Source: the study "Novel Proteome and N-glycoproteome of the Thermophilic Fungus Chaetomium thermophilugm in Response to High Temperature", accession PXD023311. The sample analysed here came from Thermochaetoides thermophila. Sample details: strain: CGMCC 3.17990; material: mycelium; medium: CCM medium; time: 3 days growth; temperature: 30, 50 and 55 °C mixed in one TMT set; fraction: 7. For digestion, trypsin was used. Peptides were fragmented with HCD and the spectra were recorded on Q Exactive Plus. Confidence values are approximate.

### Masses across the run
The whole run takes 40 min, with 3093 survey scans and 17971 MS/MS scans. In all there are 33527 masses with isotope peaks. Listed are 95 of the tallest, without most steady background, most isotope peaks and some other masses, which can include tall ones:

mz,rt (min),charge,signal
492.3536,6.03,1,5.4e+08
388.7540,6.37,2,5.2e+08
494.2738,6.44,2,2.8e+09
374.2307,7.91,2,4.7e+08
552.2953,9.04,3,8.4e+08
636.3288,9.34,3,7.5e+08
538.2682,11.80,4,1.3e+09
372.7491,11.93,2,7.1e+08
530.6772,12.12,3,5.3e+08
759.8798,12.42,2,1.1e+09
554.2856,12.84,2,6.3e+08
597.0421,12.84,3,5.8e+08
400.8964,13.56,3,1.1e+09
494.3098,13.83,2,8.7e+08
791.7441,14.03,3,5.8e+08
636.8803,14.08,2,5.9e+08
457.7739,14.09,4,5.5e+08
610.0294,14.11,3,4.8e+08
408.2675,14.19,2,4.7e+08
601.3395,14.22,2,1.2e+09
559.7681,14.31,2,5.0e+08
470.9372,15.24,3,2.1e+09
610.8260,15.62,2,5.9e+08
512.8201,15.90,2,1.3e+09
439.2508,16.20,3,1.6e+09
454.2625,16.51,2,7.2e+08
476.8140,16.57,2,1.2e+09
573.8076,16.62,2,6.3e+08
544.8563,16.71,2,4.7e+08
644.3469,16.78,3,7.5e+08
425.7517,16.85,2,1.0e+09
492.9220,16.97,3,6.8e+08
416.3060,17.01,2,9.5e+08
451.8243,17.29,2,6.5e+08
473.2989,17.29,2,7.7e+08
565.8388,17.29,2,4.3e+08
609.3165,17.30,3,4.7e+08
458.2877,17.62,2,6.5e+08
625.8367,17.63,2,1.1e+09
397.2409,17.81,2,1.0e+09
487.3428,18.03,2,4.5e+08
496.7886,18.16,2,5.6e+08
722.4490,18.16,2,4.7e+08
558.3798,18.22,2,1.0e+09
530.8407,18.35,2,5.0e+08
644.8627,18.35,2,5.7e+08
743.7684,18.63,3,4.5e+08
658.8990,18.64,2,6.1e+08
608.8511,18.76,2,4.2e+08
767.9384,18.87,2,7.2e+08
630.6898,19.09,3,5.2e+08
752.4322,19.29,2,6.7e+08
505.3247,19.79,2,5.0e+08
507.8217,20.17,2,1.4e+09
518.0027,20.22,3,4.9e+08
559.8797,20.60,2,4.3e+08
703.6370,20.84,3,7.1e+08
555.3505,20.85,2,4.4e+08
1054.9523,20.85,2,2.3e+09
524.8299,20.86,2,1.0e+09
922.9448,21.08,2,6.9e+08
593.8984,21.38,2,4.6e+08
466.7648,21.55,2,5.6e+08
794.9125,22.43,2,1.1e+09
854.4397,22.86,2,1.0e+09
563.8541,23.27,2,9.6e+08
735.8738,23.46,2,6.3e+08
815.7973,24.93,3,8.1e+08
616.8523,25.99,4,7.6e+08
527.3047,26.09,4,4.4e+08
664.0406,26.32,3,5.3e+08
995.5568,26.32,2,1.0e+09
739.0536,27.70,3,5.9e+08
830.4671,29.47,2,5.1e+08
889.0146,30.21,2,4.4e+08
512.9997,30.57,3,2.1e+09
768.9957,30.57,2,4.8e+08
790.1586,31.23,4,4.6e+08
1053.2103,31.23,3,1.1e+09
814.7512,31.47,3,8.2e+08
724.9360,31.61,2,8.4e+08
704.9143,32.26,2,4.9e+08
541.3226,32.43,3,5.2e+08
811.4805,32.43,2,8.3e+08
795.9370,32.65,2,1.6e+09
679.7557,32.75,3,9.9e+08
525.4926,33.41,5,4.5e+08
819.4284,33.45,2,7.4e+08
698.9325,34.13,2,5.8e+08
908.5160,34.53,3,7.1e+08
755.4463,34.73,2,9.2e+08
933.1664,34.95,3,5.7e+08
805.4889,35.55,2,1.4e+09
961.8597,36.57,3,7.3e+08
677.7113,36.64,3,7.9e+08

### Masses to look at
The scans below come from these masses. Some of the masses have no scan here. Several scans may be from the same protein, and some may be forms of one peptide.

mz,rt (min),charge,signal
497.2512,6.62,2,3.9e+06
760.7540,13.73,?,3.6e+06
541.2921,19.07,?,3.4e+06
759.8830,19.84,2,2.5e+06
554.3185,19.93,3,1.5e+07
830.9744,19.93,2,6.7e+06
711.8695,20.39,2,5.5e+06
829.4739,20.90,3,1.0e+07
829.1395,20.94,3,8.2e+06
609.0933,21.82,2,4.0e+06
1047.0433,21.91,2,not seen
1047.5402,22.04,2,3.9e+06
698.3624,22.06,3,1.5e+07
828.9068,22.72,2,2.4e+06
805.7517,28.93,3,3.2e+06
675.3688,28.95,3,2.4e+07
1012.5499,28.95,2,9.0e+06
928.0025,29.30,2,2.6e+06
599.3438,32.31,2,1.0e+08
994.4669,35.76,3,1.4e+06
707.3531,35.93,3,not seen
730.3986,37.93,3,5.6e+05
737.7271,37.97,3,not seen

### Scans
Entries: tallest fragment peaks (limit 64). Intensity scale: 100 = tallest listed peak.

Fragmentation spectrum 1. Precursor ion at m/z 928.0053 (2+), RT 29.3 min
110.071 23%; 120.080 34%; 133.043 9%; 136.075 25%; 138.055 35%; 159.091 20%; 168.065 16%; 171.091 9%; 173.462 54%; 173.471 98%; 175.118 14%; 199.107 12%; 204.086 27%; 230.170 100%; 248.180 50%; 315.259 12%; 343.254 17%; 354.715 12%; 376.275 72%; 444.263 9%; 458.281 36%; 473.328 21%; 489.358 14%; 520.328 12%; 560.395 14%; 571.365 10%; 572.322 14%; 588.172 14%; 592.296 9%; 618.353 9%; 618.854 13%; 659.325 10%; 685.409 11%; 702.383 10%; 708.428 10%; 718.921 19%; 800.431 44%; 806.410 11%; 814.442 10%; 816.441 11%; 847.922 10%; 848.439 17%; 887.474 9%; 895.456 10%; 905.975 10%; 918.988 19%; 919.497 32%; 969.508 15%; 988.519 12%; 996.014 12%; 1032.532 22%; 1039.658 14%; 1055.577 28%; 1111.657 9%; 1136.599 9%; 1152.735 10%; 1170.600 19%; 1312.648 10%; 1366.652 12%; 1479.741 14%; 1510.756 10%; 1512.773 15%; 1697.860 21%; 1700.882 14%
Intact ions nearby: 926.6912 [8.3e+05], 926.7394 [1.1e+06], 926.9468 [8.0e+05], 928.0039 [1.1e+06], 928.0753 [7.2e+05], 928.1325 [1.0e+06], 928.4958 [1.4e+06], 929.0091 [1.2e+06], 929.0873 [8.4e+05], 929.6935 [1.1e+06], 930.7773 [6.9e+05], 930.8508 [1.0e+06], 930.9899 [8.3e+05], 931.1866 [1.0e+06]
Peaks accounted for:
376.275  y1 +K[TMT6plex]
489.358  y2 +I
560.395  y3 +A
1055.577  y7
1170.600  y8 +N[Deamidated]
1512.773  y11 +DNL
343.254  b1 +[TMT6plex]-L
458.281  b2 +D
572.322  b3 +N
685.409  b4 +L
800.431  b5 +N[Deamidated]
887.474  b6 +S
988.519  b7 +T
1366.652  b10 +FC[Carbamidomethyl]A
1479.741  b11 +I
315.259  a1
918.988  p-H2O 2+
919.497  p-NH3 2+
120.080  F immonium
133.043  C(cam) immonium
230.170  intact tag
Possible peptides:
* [TMT6plex]-LDNLN[Deamidated]STFC[Carbamidomethyl]AIK[TMT6plex] (99%)

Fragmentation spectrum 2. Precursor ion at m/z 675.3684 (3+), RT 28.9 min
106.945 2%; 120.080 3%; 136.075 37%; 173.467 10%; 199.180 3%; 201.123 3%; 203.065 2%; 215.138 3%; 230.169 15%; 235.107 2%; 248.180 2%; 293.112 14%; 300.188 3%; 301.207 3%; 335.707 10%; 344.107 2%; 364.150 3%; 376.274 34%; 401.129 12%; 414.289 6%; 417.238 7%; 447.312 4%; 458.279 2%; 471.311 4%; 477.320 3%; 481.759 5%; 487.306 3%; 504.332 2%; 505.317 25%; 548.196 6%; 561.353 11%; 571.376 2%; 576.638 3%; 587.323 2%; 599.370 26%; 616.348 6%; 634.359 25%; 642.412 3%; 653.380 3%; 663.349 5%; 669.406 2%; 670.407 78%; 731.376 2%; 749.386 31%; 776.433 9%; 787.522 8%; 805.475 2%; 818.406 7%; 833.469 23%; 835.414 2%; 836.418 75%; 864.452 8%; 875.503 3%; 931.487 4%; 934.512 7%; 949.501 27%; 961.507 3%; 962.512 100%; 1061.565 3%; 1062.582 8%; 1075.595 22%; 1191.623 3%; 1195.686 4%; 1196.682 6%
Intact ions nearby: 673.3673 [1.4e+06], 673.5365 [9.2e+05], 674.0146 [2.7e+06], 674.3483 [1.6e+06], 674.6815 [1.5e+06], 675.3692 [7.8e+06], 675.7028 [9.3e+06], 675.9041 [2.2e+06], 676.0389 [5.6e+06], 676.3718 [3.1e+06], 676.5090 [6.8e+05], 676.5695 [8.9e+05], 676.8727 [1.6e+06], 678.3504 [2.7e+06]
Peaks accounted for:
376.274  y1 +K[TMT6plex]
505.317  y2 +E
634.359  y3 +E
749.386  y4 +D
836.418  y5 +S
949.501  y6 +L
1062.582  y7 +I
1191.623  y8 +E
301.207  b1 +[TMT6plex]-A
414.289  b2 +I
471.311  b3 +G
599.370  b4 +Q
670.407  b5 +A
833.469  b6 +Y
962.512  b7 +E
1075.595  b8 +I
487.306  y2-H2O
616.348  y3-H2O
731.376  y4-H2O
818.406  y5-H2O
931.487  y6-H2O
653.380  b5-NH3
571.376  a4
642.412  a5
805.475  a6
934.512  a7
201.123  LS internal
203.065  SD internal
235.107  AY internal
293.112  YE internal
364.150  AYE internal
136.075  Y immonium
230.169  intact tag
Possible peptides:
* [TMT6plex]-AIGQAYEILSDEEK[TMT6plex] (99%)

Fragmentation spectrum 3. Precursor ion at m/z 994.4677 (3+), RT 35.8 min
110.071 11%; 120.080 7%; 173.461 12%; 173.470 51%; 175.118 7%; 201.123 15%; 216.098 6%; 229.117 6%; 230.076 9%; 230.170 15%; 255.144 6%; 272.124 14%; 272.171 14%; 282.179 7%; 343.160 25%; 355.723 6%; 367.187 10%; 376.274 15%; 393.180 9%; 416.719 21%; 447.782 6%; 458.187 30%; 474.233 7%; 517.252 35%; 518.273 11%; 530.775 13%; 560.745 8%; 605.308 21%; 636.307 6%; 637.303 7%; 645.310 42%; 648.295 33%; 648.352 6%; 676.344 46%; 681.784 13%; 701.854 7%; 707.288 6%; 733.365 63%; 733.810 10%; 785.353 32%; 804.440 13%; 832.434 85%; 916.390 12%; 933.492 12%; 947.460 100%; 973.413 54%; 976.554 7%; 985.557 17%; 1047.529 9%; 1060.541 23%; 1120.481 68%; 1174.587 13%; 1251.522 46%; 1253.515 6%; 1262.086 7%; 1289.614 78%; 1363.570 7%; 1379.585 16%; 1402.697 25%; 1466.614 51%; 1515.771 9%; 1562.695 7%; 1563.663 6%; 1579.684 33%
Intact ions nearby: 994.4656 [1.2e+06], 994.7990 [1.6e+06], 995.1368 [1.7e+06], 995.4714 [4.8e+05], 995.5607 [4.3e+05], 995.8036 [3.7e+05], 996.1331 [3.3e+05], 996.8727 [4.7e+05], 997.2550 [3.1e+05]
Peaks accounted for:
175.118  y1 +R
272.171  y2 +P
517.252  y5 +GGM
648.295  y6 +M
785.353  y7 +H
393.180  y7 2+
916.390  y8 +M
973.413  y9 +G
1120.481  y10 +F
560.745  y10 2+
1251.522  y11 +M
1379.585  y12 +Q
1466.614  y13 +S
733.810  y13 2+
1579.684  y14 +L
518.273  b4
605.308  b5 +S
676.344  b6 +A
733.365  b7 +G
832.434  b8 +V
947.460  b9 +D
1060.541  b10 +L
1174.587  b11 +N
1289.614  b12 +D
1402.697  b13 +I
1515.771  b14 +L
255.144  y2-NH3
681.784  y12-NH3 2+
648.352  a6
804.440  a8
201.123  LS internal
216.098  SQ internal
229.117  DL internal
230.076  ND internal
272.124  GVD internal
343.160  DLN internal
458.187  DLND internal
110.071  H immonium
120.080  F immonium
230.170  intact tag
Possible peptides:
* [TMT6plex]-GSGSSAGVDLNDILSQMFGMHMGGMPR (99%)

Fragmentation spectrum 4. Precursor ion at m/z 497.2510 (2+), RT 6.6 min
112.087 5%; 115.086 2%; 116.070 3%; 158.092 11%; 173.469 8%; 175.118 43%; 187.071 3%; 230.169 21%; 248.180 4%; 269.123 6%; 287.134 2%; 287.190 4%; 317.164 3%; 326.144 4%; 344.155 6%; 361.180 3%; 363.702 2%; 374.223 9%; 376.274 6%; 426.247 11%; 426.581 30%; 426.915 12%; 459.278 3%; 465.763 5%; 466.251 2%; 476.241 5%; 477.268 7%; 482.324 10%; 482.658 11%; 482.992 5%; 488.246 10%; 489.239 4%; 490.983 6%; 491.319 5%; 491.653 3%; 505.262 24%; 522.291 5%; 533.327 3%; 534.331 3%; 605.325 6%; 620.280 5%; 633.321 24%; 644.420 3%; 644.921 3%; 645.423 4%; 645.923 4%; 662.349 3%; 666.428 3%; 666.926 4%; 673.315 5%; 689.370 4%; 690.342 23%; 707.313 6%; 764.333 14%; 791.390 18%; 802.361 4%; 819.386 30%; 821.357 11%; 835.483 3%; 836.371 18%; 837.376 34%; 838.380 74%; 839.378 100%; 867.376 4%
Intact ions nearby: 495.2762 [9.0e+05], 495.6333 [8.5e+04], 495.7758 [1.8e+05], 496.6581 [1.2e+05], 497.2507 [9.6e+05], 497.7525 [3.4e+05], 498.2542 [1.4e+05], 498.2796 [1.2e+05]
Peaks accounted for:
175.118  y1 +R
361.180  y3 +GE
489.239  y4 +Q
620.280  y5 +M
707.313  y6 +S
287.190  b1 +[TMT6plex]-G
374.223  b2 +S
505.262  b3 +M
633.321  b4 +Q
690.342  b5 +G
819.386  b6 +E
158.092  y1-NH3
287.134  y2-NH3
344.155  y3-NH3
673.315  b5-NH3
802.361  b6-NH3
477.268  a3
605.325  a4
662.349  a5
791.390  a6
488.246  p-H2O 2+
112.087  R-NH3 immonium
230.169  intact tag
Possible peptides:
* [TMT6plex]-GSMQGER (99%)

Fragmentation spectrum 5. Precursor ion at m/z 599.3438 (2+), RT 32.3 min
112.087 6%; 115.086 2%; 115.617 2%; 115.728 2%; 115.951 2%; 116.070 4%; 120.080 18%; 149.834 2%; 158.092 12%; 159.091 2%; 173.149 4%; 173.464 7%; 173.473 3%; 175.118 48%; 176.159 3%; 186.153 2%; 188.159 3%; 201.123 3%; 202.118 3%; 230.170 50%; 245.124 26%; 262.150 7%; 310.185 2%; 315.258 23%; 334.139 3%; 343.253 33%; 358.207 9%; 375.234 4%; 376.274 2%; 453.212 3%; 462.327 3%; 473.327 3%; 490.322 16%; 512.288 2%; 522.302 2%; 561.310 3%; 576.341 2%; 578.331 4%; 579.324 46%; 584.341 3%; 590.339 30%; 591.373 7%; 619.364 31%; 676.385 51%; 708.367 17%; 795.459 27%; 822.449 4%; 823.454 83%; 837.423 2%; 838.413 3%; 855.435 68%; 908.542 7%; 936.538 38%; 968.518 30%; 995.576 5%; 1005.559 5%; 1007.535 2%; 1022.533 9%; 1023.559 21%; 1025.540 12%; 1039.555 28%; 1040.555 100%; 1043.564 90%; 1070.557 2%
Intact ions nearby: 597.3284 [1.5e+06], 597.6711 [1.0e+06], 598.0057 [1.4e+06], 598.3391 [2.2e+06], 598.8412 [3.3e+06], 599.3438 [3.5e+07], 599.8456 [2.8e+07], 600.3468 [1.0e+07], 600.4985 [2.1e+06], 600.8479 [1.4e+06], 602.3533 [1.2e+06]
Peaks accounted for:
175.118  y1 +R
262.150  y2 +S
375.234  y3 +L
522.302  y4 +F
579.324  y5 +G
708.367  y6 +E
855.435  y7 +F
343.253  b1 +[TMT6plex]-L
490.322  b2 +F
619.364  b3 +E
676.385  b4 +G
823.454  b5 +F
936.538  b6 +L
158.092  y1-NH3
245.124  y2-NH3
358.207  y3-NH3
561.310  y5-H2O
837.423  y7-H2O
838.413  y7-NH3
1005.559  b7-H2O
315.258  a1
462.327  a2
591.373  a3
795.459  a5
908.542  a6
590.339  p-H2O 2+
201.123  LS internal
334.139  FEG internal
112.087  R-NH3 immonium
120.080  F immonium
230.170  intact tag
Possible peptides:
* [TMT6plex]-LFEGFLSR (99%)

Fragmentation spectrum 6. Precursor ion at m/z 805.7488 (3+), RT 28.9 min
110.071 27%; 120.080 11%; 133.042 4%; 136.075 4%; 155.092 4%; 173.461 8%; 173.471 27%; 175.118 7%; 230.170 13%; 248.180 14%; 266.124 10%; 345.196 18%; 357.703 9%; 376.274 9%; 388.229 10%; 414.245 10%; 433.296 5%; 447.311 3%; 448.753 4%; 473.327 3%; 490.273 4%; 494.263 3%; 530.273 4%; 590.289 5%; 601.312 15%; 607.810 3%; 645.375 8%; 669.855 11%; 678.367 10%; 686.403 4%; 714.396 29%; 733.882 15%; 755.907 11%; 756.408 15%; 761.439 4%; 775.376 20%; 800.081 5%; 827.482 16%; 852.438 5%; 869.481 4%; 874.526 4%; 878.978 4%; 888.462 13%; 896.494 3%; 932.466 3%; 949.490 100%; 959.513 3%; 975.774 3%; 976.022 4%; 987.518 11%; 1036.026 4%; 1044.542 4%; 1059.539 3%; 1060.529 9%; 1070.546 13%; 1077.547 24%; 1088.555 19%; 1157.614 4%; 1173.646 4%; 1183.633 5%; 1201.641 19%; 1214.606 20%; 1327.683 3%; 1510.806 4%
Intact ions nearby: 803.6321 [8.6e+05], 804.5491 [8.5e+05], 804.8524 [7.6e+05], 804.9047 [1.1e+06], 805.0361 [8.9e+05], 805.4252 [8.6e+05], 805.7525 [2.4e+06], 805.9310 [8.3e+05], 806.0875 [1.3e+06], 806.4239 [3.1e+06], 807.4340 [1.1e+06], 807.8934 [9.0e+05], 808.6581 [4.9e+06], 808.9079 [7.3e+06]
Peaks accounted for:
175.118  y1 +R
852.438  y7
949.490  y8 +P
1077.547  y9 +Q
1214.606  y10 +H
607.810  y10 2+
1327.683  y11 +I
1036.026  y18 2+
345.196  b1 +[TMT6plex]-N[Deamidated]
530.273  b3 +GQ
601.312  b4 +A
714.396  b5 +I
827.482  b6 +L
987.518  b7 +C[Carbamidomethyl]
1088.555  b8 +T
1201.641  b9 +I
669.855  b10 2+ +H
733.882  b11 2+ +Q
932.466  y8-NH3
1059.539  y9-H2O
1060.529  y9-NH3
1070.546  b8-H2O
1183.633  b9-H2O
686.403  a5
959.513  a7
1173.646  a9
800.081  p-NH3 3+
266.124  HQ internal
110.071  H immonium
120.080  F immonium
133.042  C(cam) immonium
230.170  intact tag
Possible peptides:
* [TMT6plex]-N[Deamidated]GQAILC[Carbamidomethyl]TIHQPSAMLFQR (99%)

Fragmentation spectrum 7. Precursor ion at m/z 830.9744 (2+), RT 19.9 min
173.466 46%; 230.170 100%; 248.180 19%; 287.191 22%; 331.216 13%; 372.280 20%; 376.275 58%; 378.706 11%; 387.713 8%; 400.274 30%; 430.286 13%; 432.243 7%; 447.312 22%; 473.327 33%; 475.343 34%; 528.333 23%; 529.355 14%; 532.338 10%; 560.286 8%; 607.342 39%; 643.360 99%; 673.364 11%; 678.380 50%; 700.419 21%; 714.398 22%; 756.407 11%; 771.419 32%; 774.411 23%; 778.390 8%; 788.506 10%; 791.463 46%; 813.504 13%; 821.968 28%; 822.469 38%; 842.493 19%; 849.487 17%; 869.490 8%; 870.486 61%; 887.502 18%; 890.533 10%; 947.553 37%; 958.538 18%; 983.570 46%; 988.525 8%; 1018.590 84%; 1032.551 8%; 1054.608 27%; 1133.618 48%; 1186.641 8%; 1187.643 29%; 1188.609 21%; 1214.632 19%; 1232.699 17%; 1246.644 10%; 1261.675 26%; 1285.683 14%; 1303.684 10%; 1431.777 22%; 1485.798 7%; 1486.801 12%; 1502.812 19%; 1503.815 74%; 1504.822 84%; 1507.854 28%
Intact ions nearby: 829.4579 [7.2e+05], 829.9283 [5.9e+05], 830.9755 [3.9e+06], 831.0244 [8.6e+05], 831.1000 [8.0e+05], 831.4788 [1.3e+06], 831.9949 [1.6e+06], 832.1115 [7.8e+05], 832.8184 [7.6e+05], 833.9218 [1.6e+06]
Peaks accounted for:
376.275  y1 +K[TMT6plex]
447.312  y2 +A
607.342  y3 +C[Carbamidomethyl]
678.380  y4 +A
791.463  y5 +I
890.533  y6 +V
947.553  y7 +G
1018.590  y8 +A
1133.618  y9 +D
1261.675  y10 +Q
287.191  b1 +[TMT6plex]-G
400.274  b2 +I
528.333  b3 +Q
643.360  b4 +D
714.398  b5 +A
771.419  b6 +G
870.486  b7 +V
983.570  b8 +I
1054.608  b9 +A
1214.632  b10 +C[Carbamidomethyl]
1285.683  b11 +A
430.286  y2-NH3
372.280  a2
842.493  a7
1186.641  a10
821.968  p-H2O 2+
822.469  p-NH3 2+
230.170  intact tag
Possible peptides:
* [TMT6plex]-GIQDAGVIAC[Carbamidomethyl]AK[TMT6plex] (99%)

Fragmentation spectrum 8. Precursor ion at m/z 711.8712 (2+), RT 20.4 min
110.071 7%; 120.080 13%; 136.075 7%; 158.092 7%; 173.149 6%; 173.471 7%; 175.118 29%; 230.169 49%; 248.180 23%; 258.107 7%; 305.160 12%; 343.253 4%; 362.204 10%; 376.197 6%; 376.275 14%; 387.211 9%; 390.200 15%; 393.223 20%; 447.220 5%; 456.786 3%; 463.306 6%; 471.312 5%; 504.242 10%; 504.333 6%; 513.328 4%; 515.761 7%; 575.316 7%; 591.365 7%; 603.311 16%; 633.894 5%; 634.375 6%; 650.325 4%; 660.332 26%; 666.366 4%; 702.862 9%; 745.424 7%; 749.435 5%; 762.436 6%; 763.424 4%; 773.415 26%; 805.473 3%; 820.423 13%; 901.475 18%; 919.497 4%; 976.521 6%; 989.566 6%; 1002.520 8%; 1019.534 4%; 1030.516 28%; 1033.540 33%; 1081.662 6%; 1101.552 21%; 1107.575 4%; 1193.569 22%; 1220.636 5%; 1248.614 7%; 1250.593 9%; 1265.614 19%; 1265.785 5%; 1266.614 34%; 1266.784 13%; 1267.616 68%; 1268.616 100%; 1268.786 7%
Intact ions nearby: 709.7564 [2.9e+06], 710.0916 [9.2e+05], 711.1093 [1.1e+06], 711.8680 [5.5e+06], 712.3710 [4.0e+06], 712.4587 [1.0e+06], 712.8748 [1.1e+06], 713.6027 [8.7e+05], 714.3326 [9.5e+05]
Peaks accounted for:
175.118  y1 +R
393.223  y3 +AF
650.325  y5 +QE
820.423  y7 +GL
919.497  y8 +V
976.521  y9 +G
1033.540  y10 +G
390.200  b1 +[TMT6plex]-C[Carbamidomethyl]
447.220  b2 +G
504.242  b3 +G
603.311  b4 +V
660.332  b5 +G
773.415  b6 +L
901.475  b7 +Q
1030.516  b8 +E
1101.552  b9 +A
1248.614  b10 +F
158.092  y1-NH3
305.160  y2-NH3
376.197  y3-NH3
362.204  a1
575.316  a4
745.424  a6
1002.520  a8
702.862  p-H2O 2+
120.080  F immonium
230.169  intact tag
Possible peptides:
* [TMT6plex]-C[Carbamidomethyl]GGVGLQEAFR (99%)

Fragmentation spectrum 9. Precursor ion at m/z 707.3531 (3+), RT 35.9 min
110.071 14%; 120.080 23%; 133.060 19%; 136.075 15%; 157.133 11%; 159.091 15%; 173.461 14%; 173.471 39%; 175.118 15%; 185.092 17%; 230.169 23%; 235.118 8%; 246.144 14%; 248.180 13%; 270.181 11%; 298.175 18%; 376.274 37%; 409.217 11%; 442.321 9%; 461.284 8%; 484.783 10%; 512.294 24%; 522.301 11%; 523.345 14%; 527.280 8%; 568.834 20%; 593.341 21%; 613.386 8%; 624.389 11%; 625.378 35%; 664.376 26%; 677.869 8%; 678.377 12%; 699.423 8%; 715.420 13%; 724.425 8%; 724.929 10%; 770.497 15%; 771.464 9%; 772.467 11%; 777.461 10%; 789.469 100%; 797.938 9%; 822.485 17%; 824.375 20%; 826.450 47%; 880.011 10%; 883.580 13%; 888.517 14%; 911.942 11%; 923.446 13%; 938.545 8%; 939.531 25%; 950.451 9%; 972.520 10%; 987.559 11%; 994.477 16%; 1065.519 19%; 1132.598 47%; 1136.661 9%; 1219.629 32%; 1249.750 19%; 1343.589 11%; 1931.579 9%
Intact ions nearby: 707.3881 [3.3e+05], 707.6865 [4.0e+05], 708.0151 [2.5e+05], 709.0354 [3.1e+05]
Peaks accounted for:
175.118  y1 +R
409.217  y3 +FS
522.301  y4 +L
593.341  y5 +A
664.376  y6 +A
777.461  y7 +L
1132.598  y10 +PEE
1219.629  y11 +S
911.942  y16 2+
185.092  b2 +[Acetyl]-AA
298.175  b3 +I
1343.589  b12
270.181  a3
110.071  H immonium
120.080  F immonium
136.075  Y immonium
Possible peptides:
* [Acetyl]-AAIYATMHSPEELAALFSR (99%)

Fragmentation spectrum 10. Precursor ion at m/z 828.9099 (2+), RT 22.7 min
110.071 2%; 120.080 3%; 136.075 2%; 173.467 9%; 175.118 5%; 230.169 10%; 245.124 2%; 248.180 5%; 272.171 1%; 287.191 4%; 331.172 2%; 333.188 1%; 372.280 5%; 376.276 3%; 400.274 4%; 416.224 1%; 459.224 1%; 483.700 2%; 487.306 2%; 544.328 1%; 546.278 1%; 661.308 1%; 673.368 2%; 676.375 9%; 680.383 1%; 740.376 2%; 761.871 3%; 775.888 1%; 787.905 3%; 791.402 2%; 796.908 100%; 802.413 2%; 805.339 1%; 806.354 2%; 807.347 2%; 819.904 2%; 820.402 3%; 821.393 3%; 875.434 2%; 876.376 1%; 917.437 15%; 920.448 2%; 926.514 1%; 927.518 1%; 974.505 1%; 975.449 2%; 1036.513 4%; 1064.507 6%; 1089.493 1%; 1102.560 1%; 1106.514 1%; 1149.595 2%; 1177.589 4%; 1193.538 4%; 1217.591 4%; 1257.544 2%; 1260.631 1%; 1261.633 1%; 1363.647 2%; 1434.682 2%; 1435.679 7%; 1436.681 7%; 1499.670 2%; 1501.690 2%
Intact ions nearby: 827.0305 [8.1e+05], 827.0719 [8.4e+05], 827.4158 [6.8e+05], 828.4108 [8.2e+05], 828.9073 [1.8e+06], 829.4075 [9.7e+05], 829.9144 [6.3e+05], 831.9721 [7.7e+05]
Peaks accounted for:
175.118  y1 +R
333.188  y3 +AS
740.376  y6 +FLM[Oxidation]
1257.544  y11
287.191  b1 +[TMT6plex]-G
400.274  b2 +I
487.306  b3 +S
544.328  b4 +G
673.368  b5 +E
802.413  b6 +E
917.437  b7 +D
1064.507  b8 +F
1177.589  b9 +L
245.124  y2-NH3
416.224  y4-CH4SO
676.375  y6-CH4SO
791.402  y7-CH4SO
920.448  y8-CH4SO
1106.514  y10-CH4SO
1193.538  y11-CH4SO
1260.631  b10-CH4SO
372.280  a2
1036.513  a8
1149.595  a9
796.908  p-CH4SO 2+
819.904  p-H2O 2+
820.402  p-NH3 2+
120.080  F immonium
230.169  intact tag
1261.633  b10-CH4SO isotope
Possible peptides:
* [TMT6plex]-GISGEEDFLM[Oxidation]ASR (99%)

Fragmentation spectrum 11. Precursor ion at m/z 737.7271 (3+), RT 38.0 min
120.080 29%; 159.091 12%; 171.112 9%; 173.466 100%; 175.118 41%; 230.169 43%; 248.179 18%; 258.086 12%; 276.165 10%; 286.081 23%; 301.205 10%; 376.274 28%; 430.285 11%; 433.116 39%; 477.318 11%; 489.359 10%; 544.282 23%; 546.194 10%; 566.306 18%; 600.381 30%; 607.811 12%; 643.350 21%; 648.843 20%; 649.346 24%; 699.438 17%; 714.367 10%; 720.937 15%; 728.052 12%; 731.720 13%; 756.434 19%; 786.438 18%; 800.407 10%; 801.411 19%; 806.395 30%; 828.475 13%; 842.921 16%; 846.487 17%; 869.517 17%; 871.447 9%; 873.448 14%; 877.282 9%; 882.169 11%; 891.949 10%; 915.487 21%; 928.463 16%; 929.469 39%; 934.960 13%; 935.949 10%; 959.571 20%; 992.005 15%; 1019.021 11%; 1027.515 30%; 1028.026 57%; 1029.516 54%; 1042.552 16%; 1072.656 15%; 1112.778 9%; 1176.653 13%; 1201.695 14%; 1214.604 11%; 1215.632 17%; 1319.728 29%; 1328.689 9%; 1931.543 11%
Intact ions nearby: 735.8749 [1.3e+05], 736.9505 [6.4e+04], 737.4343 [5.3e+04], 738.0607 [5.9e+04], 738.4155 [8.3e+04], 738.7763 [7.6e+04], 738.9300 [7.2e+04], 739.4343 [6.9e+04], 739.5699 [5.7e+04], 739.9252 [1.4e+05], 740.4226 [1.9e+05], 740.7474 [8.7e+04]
Peaks accounted for:
175.118  y1 +R
600.381  y6
915.487  y9 +EAD
842.921  y15 2+
934.960  y17 2+ +SP
430.285  b2 +[TMT6plex]-LS
786.438  b5 +PC[Carbamidomethyl]V
731.720  p-H2O 3+
120.080  F immonium
230.169  intact tag
Possible peptides:
* [TMT6plex]-LSPC[Carbamidomethyl]VIFLDEADALLGAR and a sodium ion in place of a proton (+21.982 Da), position not fixed by the fragments (40%)
* other (60%)

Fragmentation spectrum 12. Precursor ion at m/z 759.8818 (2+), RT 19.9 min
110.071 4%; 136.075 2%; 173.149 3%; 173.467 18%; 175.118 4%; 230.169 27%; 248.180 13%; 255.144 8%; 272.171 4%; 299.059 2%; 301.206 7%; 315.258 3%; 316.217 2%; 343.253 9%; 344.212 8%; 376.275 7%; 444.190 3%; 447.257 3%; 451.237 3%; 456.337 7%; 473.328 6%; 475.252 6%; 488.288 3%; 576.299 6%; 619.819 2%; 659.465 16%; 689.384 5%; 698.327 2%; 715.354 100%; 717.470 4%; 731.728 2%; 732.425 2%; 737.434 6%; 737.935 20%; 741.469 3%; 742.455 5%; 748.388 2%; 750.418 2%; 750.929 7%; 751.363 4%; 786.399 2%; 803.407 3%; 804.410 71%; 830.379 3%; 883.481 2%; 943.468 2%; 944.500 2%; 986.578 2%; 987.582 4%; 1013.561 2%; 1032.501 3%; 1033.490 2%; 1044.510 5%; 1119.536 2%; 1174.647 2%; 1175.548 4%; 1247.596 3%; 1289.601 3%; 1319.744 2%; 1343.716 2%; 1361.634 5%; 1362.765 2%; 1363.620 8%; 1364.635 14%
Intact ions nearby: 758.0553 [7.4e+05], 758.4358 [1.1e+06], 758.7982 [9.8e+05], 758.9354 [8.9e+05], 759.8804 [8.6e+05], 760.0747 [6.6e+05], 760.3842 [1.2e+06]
Peaks accounted for:
175.118  y1 +R
272.171  y2 +P
715.354  y6
830.379  y7 +D
943.468  y8 +L
1044.510  y9 +T
1175.548  y10 +M
344.212  b1 +[TMT6plex]-N
475.252  b2 +M
576.299  b3 +T
689.384  b4 +L
804.410  b5 +D
1032.501  b7 +PM
1119.536  b8 +S
1247.596  b9 +Q
255.144  y2-NH3
698.327  y6-NH3
786.399  b5-H2O
316.217  a1
447.257  a2
751.363  p-NH3 2+
444.190  PMSQ internal
230.169  intact tag
Possible peptides:
* [TMT6plex]-NMTLDPMSQPR (99%)

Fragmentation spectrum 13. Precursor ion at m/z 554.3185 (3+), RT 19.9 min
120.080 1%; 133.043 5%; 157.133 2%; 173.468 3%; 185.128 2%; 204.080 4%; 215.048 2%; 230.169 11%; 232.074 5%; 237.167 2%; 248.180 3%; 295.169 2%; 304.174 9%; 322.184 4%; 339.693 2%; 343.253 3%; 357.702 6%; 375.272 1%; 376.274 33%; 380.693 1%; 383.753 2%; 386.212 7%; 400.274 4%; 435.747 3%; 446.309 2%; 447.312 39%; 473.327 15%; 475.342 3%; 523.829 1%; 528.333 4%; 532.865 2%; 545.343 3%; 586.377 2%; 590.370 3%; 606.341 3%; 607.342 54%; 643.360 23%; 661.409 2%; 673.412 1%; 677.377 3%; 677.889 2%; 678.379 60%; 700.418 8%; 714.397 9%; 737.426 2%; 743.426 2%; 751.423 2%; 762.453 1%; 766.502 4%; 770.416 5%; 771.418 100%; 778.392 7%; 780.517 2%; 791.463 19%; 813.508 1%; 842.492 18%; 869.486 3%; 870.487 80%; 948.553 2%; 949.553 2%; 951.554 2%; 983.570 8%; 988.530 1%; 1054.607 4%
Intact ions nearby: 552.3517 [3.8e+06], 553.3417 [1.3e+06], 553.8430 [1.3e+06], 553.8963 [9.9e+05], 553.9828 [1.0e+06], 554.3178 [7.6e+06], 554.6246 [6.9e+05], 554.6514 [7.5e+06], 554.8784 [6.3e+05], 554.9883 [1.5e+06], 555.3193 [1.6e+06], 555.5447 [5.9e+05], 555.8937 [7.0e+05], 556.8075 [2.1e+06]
Same neutral mass as scan 7, at another charge and at about the same time. Shared peaks include scan 7's b7, b8, b9, y1, y2, y3, y4 and y5.
Peaks accounted for:
376.274  y1 +K[TMT6plex]
447.312  y2 +A
607.342  y3 +C[Carbamidomethyl]
304.174  y3 2+
678.379  y4 +A
339.693  y4 2+
791.463  y5 +I
400.274  b2 +[TMT6plex]-GI
528.333  b3 +Q
643.360  b4 +D
714.397  b5 +A
771.418  b6 +G
870.487  b7 +V
983.570  b8 +I
1054.607  b9 +A
743.426  a6
842.492  a7
157.133  IA-CO internal
185.128  IA internal
204.080  AC[Carbamidomethyl]-CO internal
232.074  AC[Carbamidomethyl] internal
133.043  C(cam) immonium
230.169  intact tag
Possible peptides:
* [TMT6plex]-GIQDAGVIAC[Carbamidomethyl]AK[TMT6plex] (99%)

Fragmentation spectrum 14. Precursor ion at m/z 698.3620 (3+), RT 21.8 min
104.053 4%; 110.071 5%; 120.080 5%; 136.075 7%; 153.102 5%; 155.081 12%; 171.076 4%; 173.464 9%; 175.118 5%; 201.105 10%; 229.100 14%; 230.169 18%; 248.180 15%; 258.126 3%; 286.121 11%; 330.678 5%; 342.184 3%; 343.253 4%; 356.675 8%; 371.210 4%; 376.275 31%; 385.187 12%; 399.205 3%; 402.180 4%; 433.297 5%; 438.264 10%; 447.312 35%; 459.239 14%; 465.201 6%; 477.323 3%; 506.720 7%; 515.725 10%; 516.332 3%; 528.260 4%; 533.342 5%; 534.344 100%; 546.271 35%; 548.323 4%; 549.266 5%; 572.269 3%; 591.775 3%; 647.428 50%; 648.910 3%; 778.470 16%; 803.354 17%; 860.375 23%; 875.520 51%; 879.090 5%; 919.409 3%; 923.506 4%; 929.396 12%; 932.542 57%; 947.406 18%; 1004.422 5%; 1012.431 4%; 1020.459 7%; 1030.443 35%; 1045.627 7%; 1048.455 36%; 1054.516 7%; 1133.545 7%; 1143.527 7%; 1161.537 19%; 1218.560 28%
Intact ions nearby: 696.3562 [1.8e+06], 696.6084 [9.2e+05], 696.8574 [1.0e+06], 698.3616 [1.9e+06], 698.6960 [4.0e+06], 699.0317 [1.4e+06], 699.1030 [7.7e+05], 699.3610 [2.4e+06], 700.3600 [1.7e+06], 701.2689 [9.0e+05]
Peaks accounted for:
376.275  y1 +K[TMT6plex]
447.312  y2 +A
534.344  y3 +S
647.428  y4 +L
778.470  y5 +M
875.520  y6 +P
438.264  y6 2+
932.542  y7 +G
1045.627  y8 +I
459.239  b2 +[TMT6plex]-ND
546.271  b3 +S
803.354  b5 +PC[Carbamidomethyl]
860.375  b6 +G
947.406  b7 +S
1048.455  b8 +T
1161.537  b9 +I
1218.560  b10 +G
516.332  y3-H2O
528.260  b3-H2O
929.396  b7-H2O
1030.443  b8-H2O
1143.527  b9-H2O
919.409  a7
1020.459  a8
1133.545  a9
155.081  GP internal
201.105  PM-CO internal
229.100  PM internal
286.121  GPM internal
342.184  PML internal
399.205  IGPM internal
104.053  M immonium
230.169  intact tag
Possible peptides:
* [TMT6plex]-NDSPC[Carbamidomethyl]GSTIGPMLSAK[TMT6plex] (99%)

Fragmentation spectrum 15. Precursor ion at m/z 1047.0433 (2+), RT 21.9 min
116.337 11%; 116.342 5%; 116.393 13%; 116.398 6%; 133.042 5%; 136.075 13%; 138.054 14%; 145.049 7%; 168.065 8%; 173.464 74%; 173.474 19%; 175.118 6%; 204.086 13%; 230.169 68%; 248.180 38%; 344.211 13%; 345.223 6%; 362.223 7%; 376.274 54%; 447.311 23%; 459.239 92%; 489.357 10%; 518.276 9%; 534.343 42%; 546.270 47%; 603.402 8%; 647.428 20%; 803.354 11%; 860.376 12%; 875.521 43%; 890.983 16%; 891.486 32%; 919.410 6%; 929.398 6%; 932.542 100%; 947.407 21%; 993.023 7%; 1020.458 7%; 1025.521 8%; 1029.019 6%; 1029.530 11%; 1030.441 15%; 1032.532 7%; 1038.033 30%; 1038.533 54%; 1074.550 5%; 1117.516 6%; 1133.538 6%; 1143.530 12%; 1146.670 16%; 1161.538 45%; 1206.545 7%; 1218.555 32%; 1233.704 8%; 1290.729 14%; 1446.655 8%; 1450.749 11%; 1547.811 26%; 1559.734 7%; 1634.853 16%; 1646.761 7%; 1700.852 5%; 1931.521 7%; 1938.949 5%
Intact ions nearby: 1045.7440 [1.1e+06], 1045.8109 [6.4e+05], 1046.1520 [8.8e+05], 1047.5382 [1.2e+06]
Same neutral mass as scan 14, in a different charge state and at about the same time. Recurring here: scan 14's b9, b10, y1, y2, y3, y4, y6 and y7.
Peaks accounted for:
376.274  y1 +K[TMT6plex]
447.311  y2 +A
534.343  y3 +S
647.428  y4 +L
875.521  y6 +PM
932.542  y7 +G
1146.670  y9 +TI
1233.704  y10 +S
1290.729  y11 +G
1450.749  y12 +C[Carbamidomethyl]
1547.811  y13 +P
1634.853  y14 +S
344.211  b1 +[TMT6plex]-N
459.239  b2 +D
546.270  b3 +S
803.354  b5 +PC[Carbamidomethyl]
860.376  b6 +G
947.407  b7 +S
1161.538  b9 +TI
1218.555  b10 +G
1446.655  b12 +PM
1559.734  b13 +L
1646.761  b14 +S
929.398  b7-H2O
1030.441  b8-H2O
1143.530  b9-H2O
518.276  a3
919.410  a7
1133.538  a9
1038.033  p-H2O 2+
1038.533  p-NH3 2+
133.042  C(cam) immonium
230.169  intact tag
Possible peptides:
* [TMT6plex]-NDSPC[Carbamidomethyl]GSTIGPMLSAK[TMT6plex] (99%)

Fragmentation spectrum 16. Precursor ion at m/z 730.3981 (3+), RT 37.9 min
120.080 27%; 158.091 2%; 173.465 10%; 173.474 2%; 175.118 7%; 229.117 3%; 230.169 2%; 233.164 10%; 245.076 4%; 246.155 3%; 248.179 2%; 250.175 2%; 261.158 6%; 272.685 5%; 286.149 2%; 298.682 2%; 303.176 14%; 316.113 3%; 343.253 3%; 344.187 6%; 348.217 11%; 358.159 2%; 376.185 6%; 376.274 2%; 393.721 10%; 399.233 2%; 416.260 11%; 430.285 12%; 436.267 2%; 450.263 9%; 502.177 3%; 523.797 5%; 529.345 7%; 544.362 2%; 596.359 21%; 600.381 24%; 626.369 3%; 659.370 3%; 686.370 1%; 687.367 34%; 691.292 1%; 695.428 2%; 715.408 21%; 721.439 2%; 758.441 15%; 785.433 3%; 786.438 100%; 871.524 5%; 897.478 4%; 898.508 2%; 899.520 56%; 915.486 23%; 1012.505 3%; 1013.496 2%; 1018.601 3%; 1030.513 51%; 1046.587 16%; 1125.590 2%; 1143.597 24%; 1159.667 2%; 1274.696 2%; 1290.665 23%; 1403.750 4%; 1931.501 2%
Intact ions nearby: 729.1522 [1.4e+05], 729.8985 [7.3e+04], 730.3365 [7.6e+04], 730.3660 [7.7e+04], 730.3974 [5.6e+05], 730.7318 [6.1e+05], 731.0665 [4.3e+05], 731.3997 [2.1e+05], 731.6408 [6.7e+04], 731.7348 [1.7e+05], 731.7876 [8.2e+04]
Peaks accounted for:
175.118  y1 +R
246.155  y2 +A
303.176  y3 +G
416.260  y4 +L
529.345  y5 +L
600.381  y6 +A
715.408  y7 +D
915.486  y9 +EA
1030.513  y10 +D
1143.597  y11 +L
1290.665  y12 +F
343.253  b1 +[TMT6plex]-L
430.285  b2 +S
687.367  b4 +PC[Carbamidomethyl]
786.438  b5 +V
899.520  b6 +I
1046.587  b7 +F
1159.667  b8 +L
1274.696  b9 +D
1403.750  b10 +E
158.091  y1-NH3
286.149  y3-NH3
399.233  y4-NH3
897.478  y9-H2O
1012.505  y10-H2O
1013.496  y10-NH3
1125.590  y11-H2O
659.370  a4
758.441  a5
871.524  a6
229.117  LD internal
233.164  IF-CO internal
245.076  DE internal
261.158  IF internal
316.113  DEA internal
358.159  LDE internal
376.185  FLD internal
120.080  F immonium
230.169  intact tag
Possible peptides:
* [TMT6plex]-LSPC[Carbamidomethyl]VIFLDEADALLGAR (99%)

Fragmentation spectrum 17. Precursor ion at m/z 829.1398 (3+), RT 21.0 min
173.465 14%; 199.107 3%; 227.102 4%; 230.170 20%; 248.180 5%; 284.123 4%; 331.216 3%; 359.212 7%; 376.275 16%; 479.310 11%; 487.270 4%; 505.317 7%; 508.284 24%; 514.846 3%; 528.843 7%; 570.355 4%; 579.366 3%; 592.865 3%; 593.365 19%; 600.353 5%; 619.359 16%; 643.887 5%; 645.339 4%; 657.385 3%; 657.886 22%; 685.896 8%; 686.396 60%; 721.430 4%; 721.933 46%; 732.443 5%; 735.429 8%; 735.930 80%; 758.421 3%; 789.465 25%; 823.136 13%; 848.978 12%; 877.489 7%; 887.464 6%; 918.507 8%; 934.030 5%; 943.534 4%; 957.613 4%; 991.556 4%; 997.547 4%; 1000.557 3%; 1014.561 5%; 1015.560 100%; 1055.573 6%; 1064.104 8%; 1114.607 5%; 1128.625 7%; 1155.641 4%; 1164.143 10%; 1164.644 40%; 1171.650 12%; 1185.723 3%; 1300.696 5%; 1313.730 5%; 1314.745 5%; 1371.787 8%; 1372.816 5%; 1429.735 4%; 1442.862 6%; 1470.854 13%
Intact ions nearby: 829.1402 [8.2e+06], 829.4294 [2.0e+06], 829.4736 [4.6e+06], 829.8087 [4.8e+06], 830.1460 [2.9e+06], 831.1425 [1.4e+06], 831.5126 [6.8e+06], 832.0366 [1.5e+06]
Peaks accounted for:
376.275  y1 +K[TMT6plex]
505.317  y2 +E
619.359  y3 +N
732.443  y4 +L
789.465  y5 +G
918.507  y6 +E
1015.560  y7 +P
508.284  y7 2+
1171.650  y9 +GV
1300.696  y10 +E
1429.735  y11 +E
943.534  y13 2+ +K[TMT6plex]V
1064.104  y16 2+ +GAL
359.212  b1 +[TMT6plex]-E
487.270  b3 +GA
600.353  b4 +L
957.613  b5 +K[TMT6plex]
479.310  b5 2+
528.843  b6 2+ +V
1185.723  b7 +E
593.365  b7 2+
657.886  b8 2+ +E
1371.787  b9 +G
686.396  b9 2+
1470.854  b10 +V
735.930  b10 2+
848.978  b12 2+ +PE
877.489  b13 2+ +G
934.030  b14 2+ +L
1055.573  b16 2+ +NE
997.547  y7-H2O
991.556  y14-NH3 2+
331.216  a1
1442.862  a10
823.136  p-H2O 3+
199.107  PE-CO internal
227.102  PE internal
284.123  PEG internal
230.170  intact tag
Possible peptides:
* [TMT6plex]-EGALK[TMT6plex]VEEGVPEGLNEK[TMT6plex] (99%)

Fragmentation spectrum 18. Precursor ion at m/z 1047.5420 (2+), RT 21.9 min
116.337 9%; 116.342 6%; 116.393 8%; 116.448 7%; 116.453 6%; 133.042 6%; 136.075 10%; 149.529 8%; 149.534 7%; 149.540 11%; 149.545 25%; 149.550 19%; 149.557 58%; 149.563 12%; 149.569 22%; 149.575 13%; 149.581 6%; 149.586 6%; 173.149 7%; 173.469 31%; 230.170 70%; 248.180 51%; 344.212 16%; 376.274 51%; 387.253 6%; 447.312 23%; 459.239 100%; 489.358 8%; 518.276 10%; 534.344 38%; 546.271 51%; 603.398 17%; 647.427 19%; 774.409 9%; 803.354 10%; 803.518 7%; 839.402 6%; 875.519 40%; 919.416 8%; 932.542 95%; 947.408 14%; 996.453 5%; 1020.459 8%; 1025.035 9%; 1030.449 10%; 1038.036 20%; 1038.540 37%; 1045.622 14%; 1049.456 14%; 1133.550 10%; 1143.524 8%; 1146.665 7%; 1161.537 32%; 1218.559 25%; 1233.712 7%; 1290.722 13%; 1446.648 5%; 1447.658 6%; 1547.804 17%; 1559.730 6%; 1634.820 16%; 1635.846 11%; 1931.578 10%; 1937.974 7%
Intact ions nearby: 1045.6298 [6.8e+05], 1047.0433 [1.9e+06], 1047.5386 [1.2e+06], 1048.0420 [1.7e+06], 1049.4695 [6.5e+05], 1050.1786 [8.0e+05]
Peaks accounted for:
376.274  y1 +K[TMT6plex]
447.312  y2 +A
534.344  y3 +S
647.427  y4 +L
875.519  y6 +PM
932.542  y7 +G
1045.622  y8 +I
1146.665  y9 +T
1233.712  y10 +S
1290.722  y11 +G
1547.804  y13 +PC[Carbamidomethyl]
774.409  y13 2+
344.212  b1 +[TMT6plex]-N
459.239  b2 +D
546.271  b3 +S
803.354  b5 +PC[Carbamidomethyl]
947.408  b7 +GS
1161.537  b9 +TI
1218.559  b10 +G
1446.648  b12 +PM
1559.730  b13 +L
1030.449  b8-H2O
1143.524  b9-H2O
518.276  a3
919.416  a7
1038.036  p-H2O 2+
133.042  C(cam) immonium
230.170  intact tag
1038.540  p-H2O 2+ isotope
1447.658  b12 isotope
Possible peptides:
* [TMT6plex]-NDSPC[Carbamidomethyl]GSTIGPMLSAK[TMT6plex] as its M+1 isotope (99%)

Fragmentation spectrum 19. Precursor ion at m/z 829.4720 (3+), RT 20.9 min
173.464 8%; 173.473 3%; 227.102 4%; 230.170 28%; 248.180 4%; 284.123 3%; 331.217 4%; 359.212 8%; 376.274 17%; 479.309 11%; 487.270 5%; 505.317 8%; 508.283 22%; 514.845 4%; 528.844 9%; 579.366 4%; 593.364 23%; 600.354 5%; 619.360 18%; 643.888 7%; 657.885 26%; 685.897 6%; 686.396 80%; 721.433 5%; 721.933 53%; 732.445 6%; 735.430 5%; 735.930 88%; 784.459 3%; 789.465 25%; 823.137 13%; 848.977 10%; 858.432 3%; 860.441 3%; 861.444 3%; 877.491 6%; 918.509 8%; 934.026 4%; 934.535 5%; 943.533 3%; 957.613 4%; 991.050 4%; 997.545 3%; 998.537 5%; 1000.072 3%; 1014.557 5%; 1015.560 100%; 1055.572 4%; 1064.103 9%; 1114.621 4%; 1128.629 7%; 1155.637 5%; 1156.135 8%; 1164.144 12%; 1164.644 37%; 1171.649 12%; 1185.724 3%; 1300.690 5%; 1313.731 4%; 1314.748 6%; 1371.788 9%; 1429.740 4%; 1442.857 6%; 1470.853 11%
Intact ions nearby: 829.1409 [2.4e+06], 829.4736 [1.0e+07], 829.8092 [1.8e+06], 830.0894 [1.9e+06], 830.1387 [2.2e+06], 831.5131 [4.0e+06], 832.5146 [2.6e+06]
Peaks accounted for:
376.274  y1 +K[TMT6plex]
505.317  y2 +E
619.360  y3 +N
732.445  y4 +L
789.465  y5 +G
918.509  y6 +E
1015.560  y7 +P
508.283  y7 2+
1114.621  y8 +V
1171.649  y9 +G
1300.690  y10 +E
1429.740  y11 +E
943.533  y13 2+ +K[TMT6plex]V
1000.072  y14 2+ +L
1064.103  y16 2+ +GA
359.212  b1 +[TMT6plex]-E
487.270  b3 +GA
600.354  b4 +L
957.613  b5 +K[TMT6plex]
479.309  b5 2+
528.844  b6 2+ +V
1185.724  b7 +E
593.364  b7 2+
657.885  b8 2+ +E
1371.788  b9 +G
686.396  b9 2+
1470.853  b10 +V
735.930  b10 2+
784.459  b11 2+ +P
848.977  b12 2+ +E
877.491  b13 2+ +G
934.026  b14 2+ +L
991.050  b15 2+ +N
1055.572  b16 2+ +E
997.545  y7-H2O
998.537  y7-NH3
934.535  y13-H2O 2+
331.217  a1
1442.857  a10
823.137  p-H2O 3+
227.102  PE internal
284.123  PEG internal
230.170  intact tag
Possible peptides:
* [TMT6plex]-EGALK[TMT6plex]VEEGVPEGLNEK[TMT6plex] as its M+1 isotope (99%)

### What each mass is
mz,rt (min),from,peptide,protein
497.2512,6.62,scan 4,[TMT6plex]-GSMQGER,Uncharacterized protein (G0S6V3)
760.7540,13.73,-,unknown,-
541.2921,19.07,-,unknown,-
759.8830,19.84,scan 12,[TMT6plex]-NMTLDPMSQPR,Uncharacterized protein (G0SD82)
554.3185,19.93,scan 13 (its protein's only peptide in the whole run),[TMT6plex]-GIQDAGVIAC[Carbamidomethyl]AK[TMT6plex],Beta-glucosidase cel3A (G0S404) (rests on one peptide)
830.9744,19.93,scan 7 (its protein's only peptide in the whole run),[TMT6plex]-GIQDAGVIAC[Carbamidomethyl]AK[TMT6plex],Beta-glucosidase cel3A (G0S404) (rests on one peptide)
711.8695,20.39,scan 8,[TMT6plex]-C[Carbamidomethyl]GGVGLQEAFR,Uncharacterized protein (G0S6V3)
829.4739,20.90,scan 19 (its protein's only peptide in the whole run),[TMT6plex]-EGALK[TMT6plex]VEEGVPEGLNEK[TMT6plex] as its M+1 isotope,Carboxymuconolactone decarboxylase-like domain-containing protein (G0SD90) (rests on one peptide)
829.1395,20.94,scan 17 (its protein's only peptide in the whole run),[TMT6plex]-EGALK[TMT6plex]VEEGVPEGLNEK[TMT6plex],Carboxymuconolactone decarboxylase-like domain-containing protein (G0SD90) (rests on one peptide)
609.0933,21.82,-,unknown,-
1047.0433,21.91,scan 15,[TMT6plex]-NDSPC[Carbamidomethyl]GSTIGPMLSAK[TMT6plex],aspartyl aminopeptidase (G0SHL4)
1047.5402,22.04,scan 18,[TMT6plex]-NDSPC[Carbamidomethyl]GSTIGPMLSAK[TMT6plex] as its M+1 isotope,aspartyl aminopeptidase (G0SHL4)
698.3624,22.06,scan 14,[TMT6plex]-NDSPC[Carbamidomethyl]GSTIGPMLSAK[TMT6plex],aspartyl aminopeptidase (G0SHL4)
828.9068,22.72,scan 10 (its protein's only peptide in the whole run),[TMT6plex]-GISGEEDFLM[Oxidation]ASR,Putative phosphoinositide binding protein (G0S411) (rests on one peptide)
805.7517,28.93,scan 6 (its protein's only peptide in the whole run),[TMT6plex]-N[Deamidated]GQAILC[Carbamidomethyl]TIHQPSAMLFQR,Putative ATP-binding cassette (ABC) transporter protein (G0S9N5) (rests on one peptide)
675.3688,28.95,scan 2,[TMT6plex]-AIGQAYEILSDEEK[TMT6plex],Uncharacterized protein (G0S6V3)
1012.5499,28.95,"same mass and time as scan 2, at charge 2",[TMT6plex]-AIGQAYEILSDEEK[TMT6plex],Uncharacterized protein (G0S6V3)
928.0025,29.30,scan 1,[TMT6plex]-LDNLN[Deamidated]STFC[Carbamidomethyl]AIK[TMT6plex],aspartyl aminopeptidase (G0SHL4)
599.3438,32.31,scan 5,[TMT6plex]-LFEGFLSR,aspartyl aminopeptidase (G0SHL4)
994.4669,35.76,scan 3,[TMT6plex]-GSGSSAGVDLNDILSQMFGMHMGGMPR,Uncharacterized protein (G0S6V3)
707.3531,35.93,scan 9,[Acetyl]-AAIYATMHSPEELAALFSR,Uncharacterized protein (G0SD82)
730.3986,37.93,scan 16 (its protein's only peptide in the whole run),[TMT6plex]-LSPC[Carbamidomethyl]VIFLDEADALLGAR,AAA+ ATPase domain-containing protein (G0RZ07) (rests on one peptide)
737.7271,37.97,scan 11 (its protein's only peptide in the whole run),[TMT6plex]-LSPC[Carbamidomethyl]VIFLDEADALLGAR with a sodium ion in place of a proton (+21.982 Da); the site is not settled (only a guess),"AAA+ ATPase domain-containing protein (G0RZ07), if the peptide is right (rests on one peptide)"

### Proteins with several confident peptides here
- Scans 1, 5, 14, 15 and 18: 3 peptides of aspartyl aminopeptidase (CTHT_0070450, G0SHL4, Chaetomium thermophilum). These scans cover residues 263-274, 418-433 and 466-473 of its 484 residues.
- Scans 2, 3, 4 and 8: 4 peptides of Uncharacterized protein (CTHT_0026990, G0S6V3, Chaetomium thermophilum). These scans cover residues 54-67, 84-110, 171-181 and 233-239 of its 422 residues.
- Scans 9 and 12: 2 peptides of Uncharacterized protein (CTHT_0059280, G0SD82, Chaetomium thermophilum). These scans cover residues 2-31 of its 328 residues.